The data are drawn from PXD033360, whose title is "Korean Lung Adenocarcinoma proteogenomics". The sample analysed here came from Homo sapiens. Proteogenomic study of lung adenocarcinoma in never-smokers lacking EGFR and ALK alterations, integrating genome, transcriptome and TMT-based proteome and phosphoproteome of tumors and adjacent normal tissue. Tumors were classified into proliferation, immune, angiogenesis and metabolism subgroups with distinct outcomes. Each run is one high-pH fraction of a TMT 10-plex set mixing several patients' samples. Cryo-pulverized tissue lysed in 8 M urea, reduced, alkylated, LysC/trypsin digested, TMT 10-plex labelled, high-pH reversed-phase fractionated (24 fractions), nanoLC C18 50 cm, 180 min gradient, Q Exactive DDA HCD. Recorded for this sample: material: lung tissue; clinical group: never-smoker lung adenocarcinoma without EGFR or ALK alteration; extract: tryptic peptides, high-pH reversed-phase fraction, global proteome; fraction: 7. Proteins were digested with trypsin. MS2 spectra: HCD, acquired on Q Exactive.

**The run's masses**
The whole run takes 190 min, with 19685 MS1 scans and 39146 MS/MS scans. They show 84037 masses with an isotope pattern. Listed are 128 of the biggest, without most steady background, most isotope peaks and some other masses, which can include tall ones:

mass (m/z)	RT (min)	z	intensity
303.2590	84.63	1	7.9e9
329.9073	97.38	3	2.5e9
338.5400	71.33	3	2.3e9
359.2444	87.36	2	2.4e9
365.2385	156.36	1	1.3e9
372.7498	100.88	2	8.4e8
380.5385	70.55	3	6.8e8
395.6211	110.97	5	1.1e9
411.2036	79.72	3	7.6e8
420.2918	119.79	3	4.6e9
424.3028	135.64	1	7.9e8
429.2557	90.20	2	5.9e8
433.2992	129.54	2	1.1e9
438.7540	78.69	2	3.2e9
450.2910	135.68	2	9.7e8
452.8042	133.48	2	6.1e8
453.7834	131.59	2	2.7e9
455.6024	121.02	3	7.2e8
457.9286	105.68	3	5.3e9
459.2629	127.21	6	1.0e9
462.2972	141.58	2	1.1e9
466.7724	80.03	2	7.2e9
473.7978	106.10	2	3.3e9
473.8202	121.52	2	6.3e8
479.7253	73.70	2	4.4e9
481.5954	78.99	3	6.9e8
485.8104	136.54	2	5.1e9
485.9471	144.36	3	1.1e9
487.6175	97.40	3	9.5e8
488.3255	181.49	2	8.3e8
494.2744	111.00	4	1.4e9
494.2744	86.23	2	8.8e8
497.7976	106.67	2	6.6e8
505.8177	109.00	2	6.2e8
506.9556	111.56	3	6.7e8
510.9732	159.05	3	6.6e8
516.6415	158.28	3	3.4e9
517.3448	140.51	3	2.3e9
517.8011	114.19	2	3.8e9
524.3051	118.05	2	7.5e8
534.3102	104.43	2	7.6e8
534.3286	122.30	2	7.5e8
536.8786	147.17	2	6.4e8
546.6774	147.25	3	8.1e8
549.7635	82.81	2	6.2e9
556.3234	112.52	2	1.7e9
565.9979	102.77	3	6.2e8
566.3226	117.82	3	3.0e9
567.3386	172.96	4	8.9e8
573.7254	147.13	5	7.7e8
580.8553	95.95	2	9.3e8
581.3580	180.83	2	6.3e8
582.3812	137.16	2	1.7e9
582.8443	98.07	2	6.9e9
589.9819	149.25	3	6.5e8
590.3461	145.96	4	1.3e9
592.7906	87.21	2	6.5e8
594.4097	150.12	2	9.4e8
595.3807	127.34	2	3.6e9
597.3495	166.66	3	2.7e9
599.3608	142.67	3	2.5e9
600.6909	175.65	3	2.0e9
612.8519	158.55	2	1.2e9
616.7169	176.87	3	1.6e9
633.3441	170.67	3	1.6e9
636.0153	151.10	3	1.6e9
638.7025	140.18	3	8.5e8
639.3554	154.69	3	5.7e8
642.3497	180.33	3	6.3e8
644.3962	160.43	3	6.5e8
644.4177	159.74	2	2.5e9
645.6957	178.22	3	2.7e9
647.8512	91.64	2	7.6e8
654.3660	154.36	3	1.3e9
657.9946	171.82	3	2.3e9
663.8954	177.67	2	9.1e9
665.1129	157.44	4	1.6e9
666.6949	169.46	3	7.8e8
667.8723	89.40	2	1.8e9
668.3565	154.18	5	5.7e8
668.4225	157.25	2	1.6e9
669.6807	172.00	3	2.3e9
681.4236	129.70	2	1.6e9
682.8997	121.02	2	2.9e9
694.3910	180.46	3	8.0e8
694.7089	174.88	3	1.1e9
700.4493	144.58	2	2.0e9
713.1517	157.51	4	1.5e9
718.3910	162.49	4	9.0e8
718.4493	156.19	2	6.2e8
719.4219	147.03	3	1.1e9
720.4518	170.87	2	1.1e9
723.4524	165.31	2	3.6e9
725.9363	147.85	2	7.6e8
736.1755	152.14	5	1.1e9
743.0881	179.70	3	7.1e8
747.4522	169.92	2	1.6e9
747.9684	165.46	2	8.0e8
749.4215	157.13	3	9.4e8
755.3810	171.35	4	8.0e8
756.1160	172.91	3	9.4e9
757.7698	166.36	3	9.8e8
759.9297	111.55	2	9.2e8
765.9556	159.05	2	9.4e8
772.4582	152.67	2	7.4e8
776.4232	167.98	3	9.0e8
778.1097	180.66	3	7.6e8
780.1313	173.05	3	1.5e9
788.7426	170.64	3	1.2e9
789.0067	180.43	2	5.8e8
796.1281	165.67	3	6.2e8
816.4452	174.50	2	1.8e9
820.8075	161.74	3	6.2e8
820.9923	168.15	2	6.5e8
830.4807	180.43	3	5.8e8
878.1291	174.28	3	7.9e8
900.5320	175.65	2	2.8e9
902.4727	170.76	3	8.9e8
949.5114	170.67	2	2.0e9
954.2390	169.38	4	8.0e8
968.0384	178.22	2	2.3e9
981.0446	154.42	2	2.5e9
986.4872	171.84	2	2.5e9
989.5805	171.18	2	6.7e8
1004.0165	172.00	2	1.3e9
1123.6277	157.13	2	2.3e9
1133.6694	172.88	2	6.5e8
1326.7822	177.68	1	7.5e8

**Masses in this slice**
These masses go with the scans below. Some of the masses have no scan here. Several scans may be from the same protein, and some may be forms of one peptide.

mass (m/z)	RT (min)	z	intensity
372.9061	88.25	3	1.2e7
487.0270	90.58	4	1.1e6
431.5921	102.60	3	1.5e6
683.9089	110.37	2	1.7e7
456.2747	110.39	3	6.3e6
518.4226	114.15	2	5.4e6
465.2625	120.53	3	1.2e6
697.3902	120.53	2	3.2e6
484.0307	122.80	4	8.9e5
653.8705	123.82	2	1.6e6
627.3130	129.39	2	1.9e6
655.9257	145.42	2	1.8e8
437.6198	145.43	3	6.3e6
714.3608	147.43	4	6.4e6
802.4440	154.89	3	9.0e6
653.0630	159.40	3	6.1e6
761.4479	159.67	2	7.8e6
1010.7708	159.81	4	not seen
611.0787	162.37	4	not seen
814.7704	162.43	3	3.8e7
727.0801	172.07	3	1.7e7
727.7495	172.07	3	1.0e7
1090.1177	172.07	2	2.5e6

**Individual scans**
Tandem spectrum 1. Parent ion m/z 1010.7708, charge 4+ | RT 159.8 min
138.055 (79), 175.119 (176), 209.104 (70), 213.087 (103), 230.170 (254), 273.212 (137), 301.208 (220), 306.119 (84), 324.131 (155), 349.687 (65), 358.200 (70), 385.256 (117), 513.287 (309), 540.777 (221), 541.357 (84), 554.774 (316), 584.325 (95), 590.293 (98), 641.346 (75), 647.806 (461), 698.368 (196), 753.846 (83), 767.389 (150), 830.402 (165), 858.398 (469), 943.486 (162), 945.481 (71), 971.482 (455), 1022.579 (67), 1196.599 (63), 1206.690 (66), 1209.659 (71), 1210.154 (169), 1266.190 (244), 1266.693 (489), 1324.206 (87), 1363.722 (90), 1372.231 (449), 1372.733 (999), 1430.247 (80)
Peaks accounted for: 175.119 y1 | 1209.659 y10 | 1266.693 y11 | 698.368 y12^2 | 1266.190 y22^2 | 1372.733 y25^2 | 1363.722 y25-H2O^2 | 230.170 intact tag
Assignment: [+229.1629]-EDQGPPC[+57.0215]PSPVGGGDPLHRHLPLEGQPPRVAWAER as its M+2 isotope
Confidence: 0.60
Alternatives: [+229.1629]-ADPGGAEAAPPAGC[+57.0215]AQLHLHPGAGEGRRAADPAALPQVR as its M+1 isotope (0.15); something unlisted (0.25)
Another sequence also explains some of the peaks.
From: Polycystin-2 (PKD2, Q13563), if the peptide is right

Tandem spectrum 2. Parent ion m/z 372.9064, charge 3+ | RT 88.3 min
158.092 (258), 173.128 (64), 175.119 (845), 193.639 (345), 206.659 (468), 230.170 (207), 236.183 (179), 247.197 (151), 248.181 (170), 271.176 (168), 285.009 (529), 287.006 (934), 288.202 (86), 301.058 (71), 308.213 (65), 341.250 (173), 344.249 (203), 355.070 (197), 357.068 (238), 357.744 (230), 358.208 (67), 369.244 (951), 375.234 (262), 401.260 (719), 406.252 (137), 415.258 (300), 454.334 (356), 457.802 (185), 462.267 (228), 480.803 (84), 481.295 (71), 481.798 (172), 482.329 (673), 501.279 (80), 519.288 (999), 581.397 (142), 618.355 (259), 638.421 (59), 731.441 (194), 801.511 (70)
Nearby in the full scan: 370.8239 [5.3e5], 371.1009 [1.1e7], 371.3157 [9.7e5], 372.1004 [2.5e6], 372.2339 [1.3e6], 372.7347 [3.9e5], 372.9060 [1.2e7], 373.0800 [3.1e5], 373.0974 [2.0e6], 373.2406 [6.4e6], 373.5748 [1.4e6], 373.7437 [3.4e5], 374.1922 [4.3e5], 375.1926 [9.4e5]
Peaks accounted for: 175.119 y1 | 288.202 y2 | 375.234 y3 | 462.267 y4 | 519.288 y5 | 618.355 y6 | 731.441 y7 | 193.639 b1^2 | 415.258 b6^2 | 158.092 y1-NH3 | 271.176 y2-NH3 | 358.208 y3-NH3 | 501.279 y5-H2O | 482.329 b2-NH3 | 581.397 b3-NH3 | 638.421 b4-NH3 | 406.252 b6-H2O^2 | 230.170 intact tag
Assignment: [+229.1629]-RLVGSSLR
Confidence: 0.99
From: SH3 domain-binding protein 1 (SH3BP1, Q9Y3L3)

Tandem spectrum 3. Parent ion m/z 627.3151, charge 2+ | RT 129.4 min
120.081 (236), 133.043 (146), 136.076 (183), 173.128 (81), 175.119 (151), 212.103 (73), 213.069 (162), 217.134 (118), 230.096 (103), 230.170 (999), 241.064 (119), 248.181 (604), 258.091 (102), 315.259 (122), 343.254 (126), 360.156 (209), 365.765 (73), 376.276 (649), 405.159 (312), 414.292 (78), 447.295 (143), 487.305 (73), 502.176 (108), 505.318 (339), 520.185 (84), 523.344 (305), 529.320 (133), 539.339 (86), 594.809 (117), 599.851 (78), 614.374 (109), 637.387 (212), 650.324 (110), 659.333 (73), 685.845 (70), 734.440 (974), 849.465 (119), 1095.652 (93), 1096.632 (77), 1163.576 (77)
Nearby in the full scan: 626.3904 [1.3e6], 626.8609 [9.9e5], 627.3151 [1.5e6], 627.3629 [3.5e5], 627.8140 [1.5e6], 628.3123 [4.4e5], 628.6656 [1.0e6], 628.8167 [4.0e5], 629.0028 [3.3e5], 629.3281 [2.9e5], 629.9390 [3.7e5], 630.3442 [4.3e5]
Peaks accounted for: 376.276 y1 | 523.344 y2 | 637.387 y3 | 734.440 y4 | 849.465 y5 | 258.091 b2 | 405.159 b3 | 520.185 b4 | 502.176 b4-H2O | 133.043 a1 | 230.096 a2 | 212.103 int PN | 360.156 int PFD | 120.081 Imm-F | 230.170 intact tag
Assignment: C[+57.0215]PFDPNFK[+229.1629]
Confidence: 0.99
From: Semaphorin-4B (SEMA4B, Q9NPR2)

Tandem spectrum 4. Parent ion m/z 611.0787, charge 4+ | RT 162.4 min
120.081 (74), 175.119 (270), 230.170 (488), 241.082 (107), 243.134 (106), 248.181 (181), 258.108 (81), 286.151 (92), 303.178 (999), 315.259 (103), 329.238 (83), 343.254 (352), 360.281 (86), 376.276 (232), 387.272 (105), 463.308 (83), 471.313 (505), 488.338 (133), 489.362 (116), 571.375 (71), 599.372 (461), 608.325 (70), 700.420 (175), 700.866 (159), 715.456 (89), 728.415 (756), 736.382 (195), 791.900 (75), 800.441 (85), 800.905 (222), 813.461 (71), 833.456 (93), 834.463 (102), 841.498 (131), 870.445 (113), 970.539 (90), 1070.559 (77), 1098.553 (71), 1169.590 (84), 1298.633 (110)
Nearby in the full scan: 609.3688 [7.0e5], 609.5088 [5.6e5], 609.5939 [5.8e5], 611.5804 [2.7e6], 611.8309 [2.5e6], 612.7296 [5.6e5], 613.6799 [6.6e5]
Peaks accounted for: 175.119 y1 | 303.178 y2 | 608.325 y10^2 | 700.866 y12^2 | 736.382 y13^2 | 800.905 y14^2 | 343.254 b1 | 471.313 b2 | 599.372 b3 | 728.415 b4 | 841.498 b5 | 970.539 b6 | 286.151 y2-NH3 | 870.445 y7-NH3 | 1070.559 y9-NH3 | 791.900 y14-H2O^2 | 315.259 a1 | 571.375 a3 | 700.420 a4 | 243.134 int EL | 258.108 int QE | 230.170 intact tag
Assignment: [+229.1629]-LQQELEAANQSLAELRDQR
Confidence: 0.99
From: GRIP1-associated protein 1 (GRIPAP1, Q4V328)

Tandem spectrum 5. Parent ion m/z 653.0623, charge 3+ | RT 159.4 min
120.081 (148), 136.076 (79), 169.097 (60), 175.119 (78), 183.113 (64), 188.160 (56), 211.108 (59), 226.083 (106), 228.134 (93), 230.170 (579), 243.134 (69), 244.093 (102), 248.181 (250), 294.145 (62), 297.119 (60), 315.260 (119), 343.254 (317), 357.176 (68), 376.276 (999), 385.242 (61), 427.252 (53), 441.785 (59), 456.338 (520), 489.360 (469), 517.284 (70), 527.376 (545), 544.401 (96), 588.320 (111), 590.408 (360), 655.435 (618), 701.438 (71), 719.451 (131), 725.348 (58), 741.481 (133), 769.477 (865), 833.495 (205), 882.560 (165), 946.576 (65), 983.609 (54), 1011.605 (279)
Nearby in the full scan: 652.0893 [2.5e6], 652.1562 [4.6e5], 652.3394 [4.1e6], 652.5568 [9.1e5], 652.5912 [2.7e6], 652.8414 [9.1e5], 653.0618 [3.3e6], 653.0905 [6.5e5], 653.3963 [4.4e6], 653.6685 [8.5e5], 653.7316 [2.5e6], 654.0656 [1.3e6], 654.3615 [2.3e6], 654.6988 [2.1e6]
Peaks accounted for: 376.276 y1 | 489.360 y2 | 590.408 y3 | 719.451 y4 | 833.495 y5 | 946.576 y6 | 343.254 b1 | 456.338 b2 | 527.376 b3 | 655.435 b4 | 769.477 b5 | 882.560 b6 | 1011.605 b7 | 701.438 y4-H2O | 315.260 a1 | 741.481 a5 | 983.609 a7 | 226.083 int NE-H2O | 228.134 int NL | 243.134 int LE | 244.093 int NE | 357.176 int NLE | 230.170 intact tag
Assignment: [+229.1629]-LIAQNLELNETIK[+229.1629]
Confidence: 0.99
From: Kinesin-like protein KIF11 (KIF11, P52732)

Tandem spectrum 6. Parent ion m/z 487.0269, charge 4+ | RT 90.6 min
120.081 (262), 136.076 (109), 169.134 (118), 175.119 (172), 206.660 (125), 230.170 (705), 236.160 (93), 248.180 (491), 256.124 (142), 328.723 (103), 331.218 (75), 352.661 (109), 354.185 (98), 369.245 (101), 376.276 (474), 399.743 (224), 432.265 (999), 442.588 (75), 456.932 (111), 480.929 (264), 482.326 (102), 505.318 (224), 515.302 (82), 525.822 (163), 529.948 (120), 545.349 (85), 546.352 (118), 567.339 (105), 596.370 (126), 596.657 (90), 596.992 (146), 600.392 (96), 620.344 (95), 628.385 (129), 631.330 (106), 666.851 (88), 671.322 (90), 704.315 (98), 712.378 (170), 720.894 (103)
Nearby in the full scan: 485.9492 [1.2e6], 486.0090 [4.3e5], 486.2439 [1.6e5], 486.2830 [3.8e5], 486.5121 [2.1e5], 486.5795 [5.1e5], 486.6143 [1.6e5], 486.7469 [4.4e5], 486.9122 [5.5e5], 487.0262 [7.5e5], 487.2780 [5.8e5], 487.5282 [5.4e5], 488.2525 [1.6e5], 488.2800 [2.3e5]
Peaks accounted for: 376.276 y1 | 505.318 y2 | 620.344 y3 | 631.330 y8^2 | 666.851 y9^2 | 399.743 b5^2 | 442.588 b9^3 | 720.894 b10^2 | 480.929 b10^3 | 482.326 b2-NH3 | 596.370 b3-NH3 | 525.822 b7-NH3^2 | 712.378 b10-NH3^2 | 230.170 intact tag
Assignment: [+229.1629]-RINANIREEDEK[+229.1629]
Confidence: 0.99
From: Anaphase-promoting complex subunit 2 (ANAPC2, Q9UJX6)

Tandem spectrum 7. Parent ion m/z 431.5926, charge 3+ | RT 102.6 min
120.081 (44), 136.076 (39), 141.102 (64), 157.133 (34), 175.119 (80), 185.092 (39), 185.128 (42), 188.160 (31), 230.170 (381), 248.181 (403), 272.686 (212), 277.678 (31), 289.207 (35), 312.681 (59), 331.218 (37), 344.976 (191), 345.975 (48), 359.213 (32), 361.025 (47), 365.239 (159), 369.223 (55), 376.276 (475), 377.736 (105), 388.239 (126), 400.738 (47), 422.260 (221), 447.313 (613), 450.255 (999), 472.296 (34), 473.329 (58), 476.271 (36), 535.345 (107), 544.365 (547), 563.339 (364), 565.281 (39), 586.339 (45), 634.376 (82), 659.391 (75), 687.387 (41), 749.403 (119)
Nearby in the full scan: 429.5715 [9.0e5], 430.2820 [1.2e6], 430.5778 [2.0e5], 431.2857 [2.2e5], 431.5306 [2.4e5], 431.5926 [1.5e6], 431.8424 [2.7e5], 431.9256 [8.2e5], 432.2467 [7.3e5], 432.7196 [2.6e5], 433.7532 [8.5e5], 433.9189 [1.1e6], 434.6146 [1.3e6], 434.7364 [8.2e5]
Peaks accounted for: 376.276 y1 | 447.313 y2 | 544.365 y3 | 272.686 y3^2 | 659.391 y4 | 422.260 y6^2 | 450.255 b2 | 563.339 b3 | 634.376 b4 | 749.403 b5 | 535.345 a3 | 157.133 int LA-CO | 185.128 int LA | 136.076 Imm-Y | 230.170 intact tag
Assignment: [+229.1629]-GYLADPAK[+229.1629]
Confidence: 0.99
From: Large ribosomal subunit protein uL15m (MRPL15, Q9P015)

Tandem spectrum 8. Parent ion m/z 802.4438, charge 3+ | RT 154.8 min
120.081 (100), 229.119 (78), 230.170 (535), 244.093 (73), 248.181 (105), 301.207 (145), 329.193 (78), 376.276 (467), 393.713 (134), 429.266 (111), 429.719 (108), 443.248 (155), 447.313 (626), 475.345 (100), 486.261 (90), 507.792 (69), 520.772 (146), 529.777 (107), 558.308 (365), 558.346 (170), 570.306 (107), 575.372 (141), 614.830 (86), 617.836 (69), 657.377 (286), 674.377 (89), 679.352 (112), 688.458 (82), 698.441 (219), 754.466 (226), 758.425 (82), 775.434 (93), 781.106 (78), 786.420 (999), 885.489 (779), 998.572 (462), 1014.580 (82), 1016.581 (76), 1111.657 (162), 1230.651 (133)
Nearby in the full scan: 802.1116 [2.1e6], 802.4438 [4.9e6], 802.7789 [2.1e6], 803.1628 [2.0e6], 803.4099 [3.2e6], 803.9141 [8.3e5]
Peaks accounted for: 376.276 y1 | 447.313 y2 | 575.372 y3 | 688.458 y4 | 301.207 b1 | 429.266 b2 | 558.308 b3 | 657.377 b4 | 786.420 b5 | 885.489 b6 | 998.572 b7 | 1111.657 b8 | 558.346 y3-NH3 | 1014.580 y7-CH4SO | 1230.651 y9-CH4SO | 758.425 a5 | 781.106 p-CH4SO^3 | 229.119 int EV | 244.093 int EN | 443.248 int LLSE | 230.170 intact tag
Assignment: [+229.1629]-AQEVEVLLSENEM[+15.9949]LQAK[+229.1629]
Confidence: 0.90
From: GRIP1-associated protein 1 (GRIPAP1, Q4V328)

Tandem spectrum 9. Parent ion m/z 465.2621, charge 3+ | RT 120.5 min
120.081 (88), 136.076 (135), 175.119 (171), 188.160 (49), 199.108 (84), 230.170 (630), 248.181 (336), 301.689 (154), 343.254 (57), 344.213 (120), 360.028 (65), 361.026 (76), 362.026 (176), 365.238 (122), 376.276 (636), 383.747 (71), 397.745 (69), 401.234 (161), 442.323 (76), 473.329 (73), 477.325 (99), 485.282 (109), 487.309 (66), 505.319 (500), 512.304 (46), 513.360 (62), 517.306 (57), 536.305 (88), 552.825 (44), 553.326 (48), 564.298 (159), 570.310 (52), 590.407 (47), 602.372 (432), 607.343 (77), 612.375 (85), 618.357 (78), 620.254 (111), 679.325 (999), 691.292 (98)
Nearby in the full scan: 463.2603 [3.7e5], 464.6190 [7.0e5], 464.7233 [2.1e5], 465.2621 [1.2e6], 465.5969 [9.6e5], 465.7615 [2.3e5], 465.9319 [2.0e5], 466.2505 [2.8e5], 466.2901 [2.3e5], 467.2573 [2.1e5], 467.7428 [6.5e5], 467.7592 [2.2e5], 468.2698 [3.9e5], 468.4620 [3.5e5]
Peaks accounted for: 376.276 y1 | 505.319 y2 | 602.372 y3 | 301.689 y3^2 | 344.213 b1 | 401.234 b2 | 564.298 b3 | 679.325 b4 | 487.309 y2-H2O | 536.305 a3 | 136.076 Imm-Y | 230.170 intact tag
Assignment: [+229.1629]-NGYDLPEK[+229.1629]
Confidence: 0.99
From: RalBP1-associated Eps domain-containing protein 1 (REPS1, Q96D71)

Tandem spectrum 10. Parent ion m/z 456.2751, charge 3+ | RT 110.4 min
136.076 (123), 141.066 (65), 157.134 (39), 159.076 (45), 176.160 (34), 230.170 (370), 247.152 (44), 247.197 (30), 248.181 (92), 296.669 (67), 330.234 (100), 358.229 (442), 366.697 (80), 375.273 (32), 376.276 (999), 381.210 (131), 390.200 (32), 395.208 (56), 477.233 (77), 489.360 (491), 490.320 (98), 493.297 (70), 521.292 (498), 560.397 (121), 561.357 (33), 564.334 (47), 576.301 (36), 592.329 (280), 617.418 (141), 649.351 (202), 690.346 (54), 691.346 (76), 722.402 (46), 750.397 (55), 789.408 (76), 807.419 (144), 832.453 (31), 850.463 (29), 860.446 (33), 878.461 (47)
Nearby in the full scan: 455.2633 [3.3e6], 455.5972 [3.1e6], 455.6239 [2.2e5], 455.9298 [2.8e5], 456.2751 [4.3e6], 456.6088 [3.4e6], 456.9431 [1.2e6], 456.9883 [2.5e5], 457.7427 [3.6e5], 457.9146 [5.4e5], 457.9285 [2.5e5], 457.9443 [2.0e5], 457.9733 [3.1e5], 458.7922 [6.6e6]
Peaks accounted for: 376.276 y1 | 489.360 y2 | 560.397 y3 | 617.418 y4 | 358.229 b1 | 521.292 b2 | 592.329 b3 | 649.351 b4 | 750.397 b5 | 807.419 b6 | 878.461 b7 | 789.408 b6-H2O | 860.446 b7-H2O | 330.234 a1 | 493.297 a2 | 564.334 a3 | 722.402 a5 | 850.463 a7 | 141.066 int GT-H2O | 159.076 int GT | 136.076 Imm-Y | 230.170 intact tag
Assignment: [+229.1629]-QYAGTGALK[+229.1629]
Confidence: 0.99
From: Phosphatidylinositol-3-phosphatase SAC1 (SACM1L, Q9NTJ5)

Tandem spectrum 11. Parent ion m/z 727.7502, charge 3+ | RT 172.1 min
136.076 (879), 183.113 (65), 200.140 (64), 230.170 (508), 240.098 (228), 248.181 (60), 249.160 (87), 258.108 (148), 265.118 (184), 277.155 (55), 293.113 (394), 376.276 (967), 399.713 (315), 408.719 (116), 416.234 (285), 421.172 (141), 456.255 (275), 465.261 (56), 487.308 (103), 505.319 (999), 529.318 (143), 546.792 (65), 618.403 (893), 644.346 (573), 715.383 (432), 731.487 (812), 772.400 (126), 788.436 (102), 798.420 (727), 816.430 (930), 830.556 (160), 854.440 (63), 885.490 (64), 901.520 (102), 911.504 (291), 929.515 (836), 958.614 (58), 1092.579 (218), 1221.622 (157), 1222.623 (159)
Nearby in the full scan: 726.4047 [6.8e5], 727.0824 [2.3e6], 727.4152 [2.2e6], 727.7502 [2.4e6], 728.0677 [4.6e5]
Peaks accounted for: 376.276 y1 | 505.319 y2 | 618.403 y3 | 731.487 y4 | 830.556 y5 | 958.614 y6 | 416.234 b2 | 529.318 b3 | 644.346 b4 | 715.383 b5 | 816.430 b6 | 929.515 b7 | 1092.579 b8 | 1221.622 b9 | 487.308 y2-H2O | 798.420 b6-H2O | 911.504 b7-H2O | 788.436 a6 | 901.520 a7 | 240.098 int EQ-H2O | 249.160 int LY-CO | 258.108 int EQ | 265.118 int YE-CO | 277.155 int LY | 293.113 int YE | 421.172 int YEQ | 136.076 Imm-Y | 230.170 intact tag | 1222.623 b9+i
Assignment: [+229.1629]-ADIDATLYEQVILEK[+229.1629] as its M+2 isotope
Confidence: 0.99
From: Anoctamin-10 (ANO10, Q9NW15)

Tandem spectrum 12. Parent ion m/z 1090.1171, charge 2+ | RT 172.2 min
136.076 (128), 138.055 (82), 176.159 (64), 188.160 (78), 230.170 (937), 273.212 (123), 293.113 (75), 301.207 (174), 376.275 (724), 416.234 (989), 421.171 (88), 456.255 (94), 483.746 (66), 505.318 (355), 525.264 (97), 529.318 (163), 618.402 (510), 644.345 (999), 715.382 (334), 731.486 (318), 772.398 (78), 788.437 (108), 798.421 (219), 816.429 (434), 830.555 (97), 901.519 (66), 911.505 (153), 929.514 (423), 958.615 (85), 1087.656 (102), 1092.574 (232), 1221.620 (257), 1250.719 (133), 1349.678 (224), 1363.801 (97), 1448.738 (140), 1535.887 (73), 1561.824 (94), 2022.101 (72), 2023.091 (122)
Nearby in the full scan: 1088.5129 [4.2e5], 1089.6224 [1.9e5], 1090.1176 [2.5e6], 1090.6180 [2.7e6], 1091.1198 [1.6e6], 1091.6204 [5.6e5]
Peaks accounted for: 376.275 y1 | 505.318 y2 | 618.402 y3 | 731.486 y4 | 830.555 y5 | 958.615 y6 | 1087.656 y7 | 1250.719 y8 | 1363.801 y9 | 1535.887 y11 | 301.207 b1 | 416.234 b2 | 529.318 b3 | 644.345 b4 | 715.382 b5 | 816.429 b6 | 929.514 b7 | 1092.574 b8 | 1221.620 b9 | 1349.678 b10 | 1448.738 b11 | 1561.824 b12 | 798.421 b6-H2O | 911.505 b7-H2O | 273.212 a1 | 788.437 a6 | 901.519 a7 | 293.113 int YE | 421.171 int YEQ | 136.076 Imm-Y | 230.170 intact tag
Assignment: [+229.1629]-ADIDATLYEQVILEK[+229.1629]
Confidence: 0.99
From: Anoctamin-10 (ANO10, Q9NW15)

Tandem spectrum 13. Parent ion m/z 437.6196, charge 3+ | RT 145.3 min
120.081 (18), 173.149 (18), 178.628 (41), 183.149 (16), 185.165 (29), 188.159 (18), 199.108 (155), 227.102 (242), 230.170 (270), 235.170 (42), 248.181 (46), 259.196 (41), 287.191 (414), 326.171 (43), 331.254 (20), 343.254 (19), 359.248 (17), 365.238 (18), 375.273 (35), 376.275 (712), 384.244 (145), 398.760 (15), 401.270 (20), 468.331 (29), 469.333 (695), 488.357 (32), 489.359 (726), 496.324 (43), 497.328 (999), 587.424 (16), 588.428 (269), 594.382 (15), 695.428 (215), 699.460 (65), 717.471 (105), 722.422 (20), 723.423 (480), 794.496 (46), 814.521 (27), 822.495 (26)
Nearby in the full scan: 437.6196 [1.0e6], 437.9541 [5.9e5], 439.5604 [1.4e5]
Peaks accounted for: 376.275 y1 | 489.359 y2 | 588.428 y3 | 717.471 y4 | 814.521 y5 | 287.191 b1 | 384.244 b2 | 497.328 b3 | 594.382 b4 | 723.423 b5 | 822.495 b6 | 359.248 y1-NH3 | 699.460 y4-H2O | 398.760 y5-H2O^2 | 259.196 a1 | 469.333 a3 | 695.428 a5 | 794.496 a6 | 199.108 int PE-CO | 227.102 int PE | 326.171 int PEV | 230.170 intact tag
Assignment: [+229.1629]-GPIPEVLK[+229.1629]
Confidence: 0.99
From: Cathepsin D (CTSD, P07339)

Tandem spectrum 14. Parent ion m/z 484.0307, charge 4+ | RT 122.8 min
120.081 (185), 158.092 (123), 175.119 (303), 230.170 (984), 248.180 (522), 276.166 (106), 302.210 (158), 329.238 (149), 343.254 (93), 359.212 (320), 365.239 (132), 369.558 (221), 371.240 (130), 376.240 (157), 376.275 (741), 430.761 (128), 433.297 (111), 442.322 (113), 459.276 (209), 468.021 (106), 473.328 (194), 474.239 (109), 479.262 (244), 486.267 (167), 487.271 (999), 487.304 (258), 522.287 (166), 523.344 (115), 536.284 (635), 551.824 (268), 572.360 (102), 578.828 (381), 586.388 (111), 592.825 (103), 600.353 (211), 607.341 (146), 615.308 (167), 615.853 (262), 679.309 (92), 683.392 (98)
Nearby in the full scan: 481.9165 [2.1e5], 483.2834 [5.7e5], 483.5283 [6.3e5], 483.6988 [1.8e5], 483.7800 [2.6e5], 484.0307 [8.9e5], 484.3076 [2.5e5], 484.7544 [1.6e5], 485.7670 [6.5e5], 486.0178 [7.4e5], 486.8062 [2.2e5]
Peaks accounted for: 376.275 y1 | 302.210 y3^2 | 430.761 y5^2 | 487.304 y6^2 | 551.824 y7^2 | 615.853 y8^2 | 359.212 b1 | 487.271 b2 | 600.353 b3 | 586.388 y3-NH3 | 607.341 y8-NH3^2 | 683.392 b4-H2O | 459.276 a2 | 572.360 a3 | 230.170 intact tag
Assignment: [+229.1629]-EQLTQELQEARK[+229.1629] as its M+2 isotope
Confidence: 0.99
From: GRIP1-associated protein 1 (GRIPAP1, Q4V328)

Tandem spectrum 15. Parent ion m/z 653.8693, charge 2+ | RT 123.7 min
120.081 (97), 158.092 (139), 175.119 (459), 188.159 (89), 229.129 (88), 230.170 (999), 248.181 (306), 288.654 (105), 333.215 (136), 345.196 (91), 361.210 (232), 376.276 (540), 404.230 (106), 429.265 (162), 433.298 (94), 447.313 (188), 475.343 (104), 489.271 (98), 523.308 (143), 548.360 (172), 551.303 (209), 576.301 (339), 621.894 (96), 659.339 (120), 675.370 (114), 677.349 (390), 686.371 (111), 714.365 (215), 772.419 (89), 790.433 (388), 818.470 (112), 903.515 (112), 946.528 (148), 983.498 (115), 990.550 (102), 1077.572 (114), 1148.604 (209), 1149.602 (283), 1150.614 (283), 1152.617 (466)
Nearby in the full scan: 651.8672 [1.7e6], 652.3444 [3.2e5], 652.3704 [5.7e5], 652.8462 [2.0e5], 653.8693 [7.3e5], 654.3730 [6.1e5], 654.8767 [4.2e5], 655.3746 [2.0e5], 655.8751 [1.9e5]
Peaks accounted for: 175.119 y1 | 404.230 y4 | 818.470 y8 | 946.528 y9 | 361.210 b1 | 489.271 b2 | 576.301 b3 | 677.349 b4 | 790.433 b5 | 903.515 b6 | 990.550 b7 | 158.092 y1-NH3 | 229.129 y2-NH3 | 659.339 b4-H2O | 772.419 b5-H2O | 333.215 a1 | 230.170 intact tag
Assignment: [+229.1629]-MQSTLISAAR
Confidence: 0.99
From: DNA mismatch repair protein Msh2 (MSH2, P43246)

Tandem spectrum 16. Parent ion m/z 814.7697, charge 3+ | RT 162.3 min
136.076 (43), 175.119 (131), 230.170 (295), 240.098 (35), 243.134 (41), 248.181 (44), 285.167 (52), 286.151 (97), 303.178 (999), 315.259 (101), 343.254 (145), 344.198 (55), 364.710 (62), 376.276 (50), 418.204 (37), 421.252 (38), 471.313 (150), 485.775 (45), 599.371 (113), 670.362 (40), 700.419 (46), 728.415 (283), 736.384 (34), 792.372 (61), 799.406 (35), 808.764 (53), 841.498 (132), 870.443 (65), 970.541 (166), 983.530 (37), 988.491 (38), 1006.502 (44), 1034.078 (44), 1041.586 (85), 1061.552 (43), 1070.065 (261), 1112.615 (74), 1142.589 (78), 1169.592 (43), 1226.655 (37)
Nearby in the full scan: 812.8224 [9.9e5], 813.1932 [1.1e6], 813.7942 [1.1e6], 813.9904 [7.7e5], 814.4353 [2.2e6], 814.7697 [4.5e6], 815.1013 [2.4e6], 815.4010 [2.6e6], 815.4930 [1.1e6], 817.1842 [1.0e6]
Peaks accounted for: 175.119 y1 | 303.178 y2 | 418.204 y3 | 344.198 y5^2 | 736.384 y13^2 | 343.254 b1 | 471.313 b2 | 599.371 b3 | 728.415 b4 | 841.498 b5 | 970.541 b6 | 1041.586 b7 | 1112.615 b8 | 1226.655 b9 | 1070.065 b17^2 | 285.167 y2-H2O | 286.151 y2-NH3 | 670.362 y5-NH3 | 799.406 y6-NH3 | 870.443 y7-NH3 | 983.530 y8-NH3 | 1061.552 b17-NH3^2 | 315.259 a1 | 700.419 a4 | 808.764 p-NH3^3 | 243.134 int EL | 230.170 intact tag
Assignment: [+229.1629]-LQQELEAANQSLAELRDQR as its M+1 isotope
Confidence: 0.99
From: GRIP1-associated protein 1 (GRIPAP1, Q4V328)

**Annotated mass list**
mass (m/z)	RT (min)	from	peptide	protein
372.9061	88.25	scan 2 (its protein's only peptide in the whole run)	[+229.1629]-RLVGSSLR	SH3BP1 (rests on one peptide)
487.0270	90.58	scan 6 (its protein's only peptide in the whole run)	[+229.1629]-RINANIREEDEK[+229.1629]	ANAPC2 (rests on one peptide)
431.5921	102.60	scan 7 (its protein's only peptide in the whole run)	[+229.1629]-GYLADPAK[+229.1629]	MRPL15 (rests on one peptide)
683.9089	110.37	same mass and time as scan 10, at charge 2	[+229.1629]-QYAGTGALK[+229.1629]	SACM1L
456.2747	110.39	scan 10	[+229.1629]-QYAGTGALK[+229.1629]	SACM1L
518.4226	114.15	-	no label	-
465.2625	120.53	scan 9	[+229.1629]-NGYDLPEK[+229.1629]	REPS1
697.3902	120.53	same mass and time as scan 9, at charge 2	[+229.1629]-NGYDLPEK[+229.1629]	REPS1
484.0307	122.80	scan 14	[+229.1629]-EQLTQELQEARK[+229.1629] as its M+2 isotope	GRIPAP1
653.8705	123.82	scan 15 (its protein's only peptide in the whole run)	[+229.1629]-MQSTLISAAR	MSH2 (rests on one peptide)
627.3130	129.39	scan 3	C[+57.0215]PFDPNFK[+229.1629]	SEMA4B
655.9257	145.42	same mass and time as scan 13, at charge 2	[+229.1629]-GPIPEVLK[+229.1629]	CTSD
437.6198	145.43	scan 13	[+229.1629]-GPIPEVLK[+229.1629]	CTSD
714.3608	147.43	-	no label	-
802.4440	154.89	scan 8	[+229.1629]-AQEVEVLLSENEM[+15.9949]LQAK[+229.1629]	GRIPAP1
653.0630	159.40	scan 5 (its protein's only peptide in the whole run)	[+229.1629]-LIAQNLELNETIK[+229.1629]	KIF11 (rests on one peptide)
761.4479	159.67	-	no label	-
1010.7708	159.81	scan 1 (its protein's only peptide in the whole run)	[+229.1629]-EDQGPPC[+57.0215]PSPVGGGDPLHRHLPLEGQPPRVAWAER as its M+2 isotope (uncertain)	PKD2, if the peptide is right (rests on one peptide)
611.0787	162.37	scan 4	[+229.1629]-LQQELEAANQSLAELRDQR	GRIPAP1
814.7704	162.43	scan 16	[+229.1629]-LQQELEAANQSLAELRDQR as its M+1 isotope	GRIPAP1
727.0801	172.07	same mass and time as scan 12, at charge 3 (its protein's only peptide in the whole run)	[+229.1629]-ADIDATLYEQVILEK[+229.1629]	ANO10 (rests on one peptide)
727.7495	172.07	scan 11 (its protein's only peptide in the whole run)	[+229.1629]-ADIDATLYEQVILEK[+229.1629] as its M+2 isotope	ANO10 (rests on one peptide)
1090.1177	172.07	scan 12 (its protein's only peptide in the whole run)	[+229.1629]-ADIDATLYEQVILEK[+229.1629]	ANO10 (rests on one peptide)

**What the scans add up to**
- Scans 4, 8, 14 and 16: 3 peptides of GRIP1-associated protein 1 (GRIPAP1, Q4V328). These scans cover residues 65-81, 281-299 and 413-424 of its 841 residues.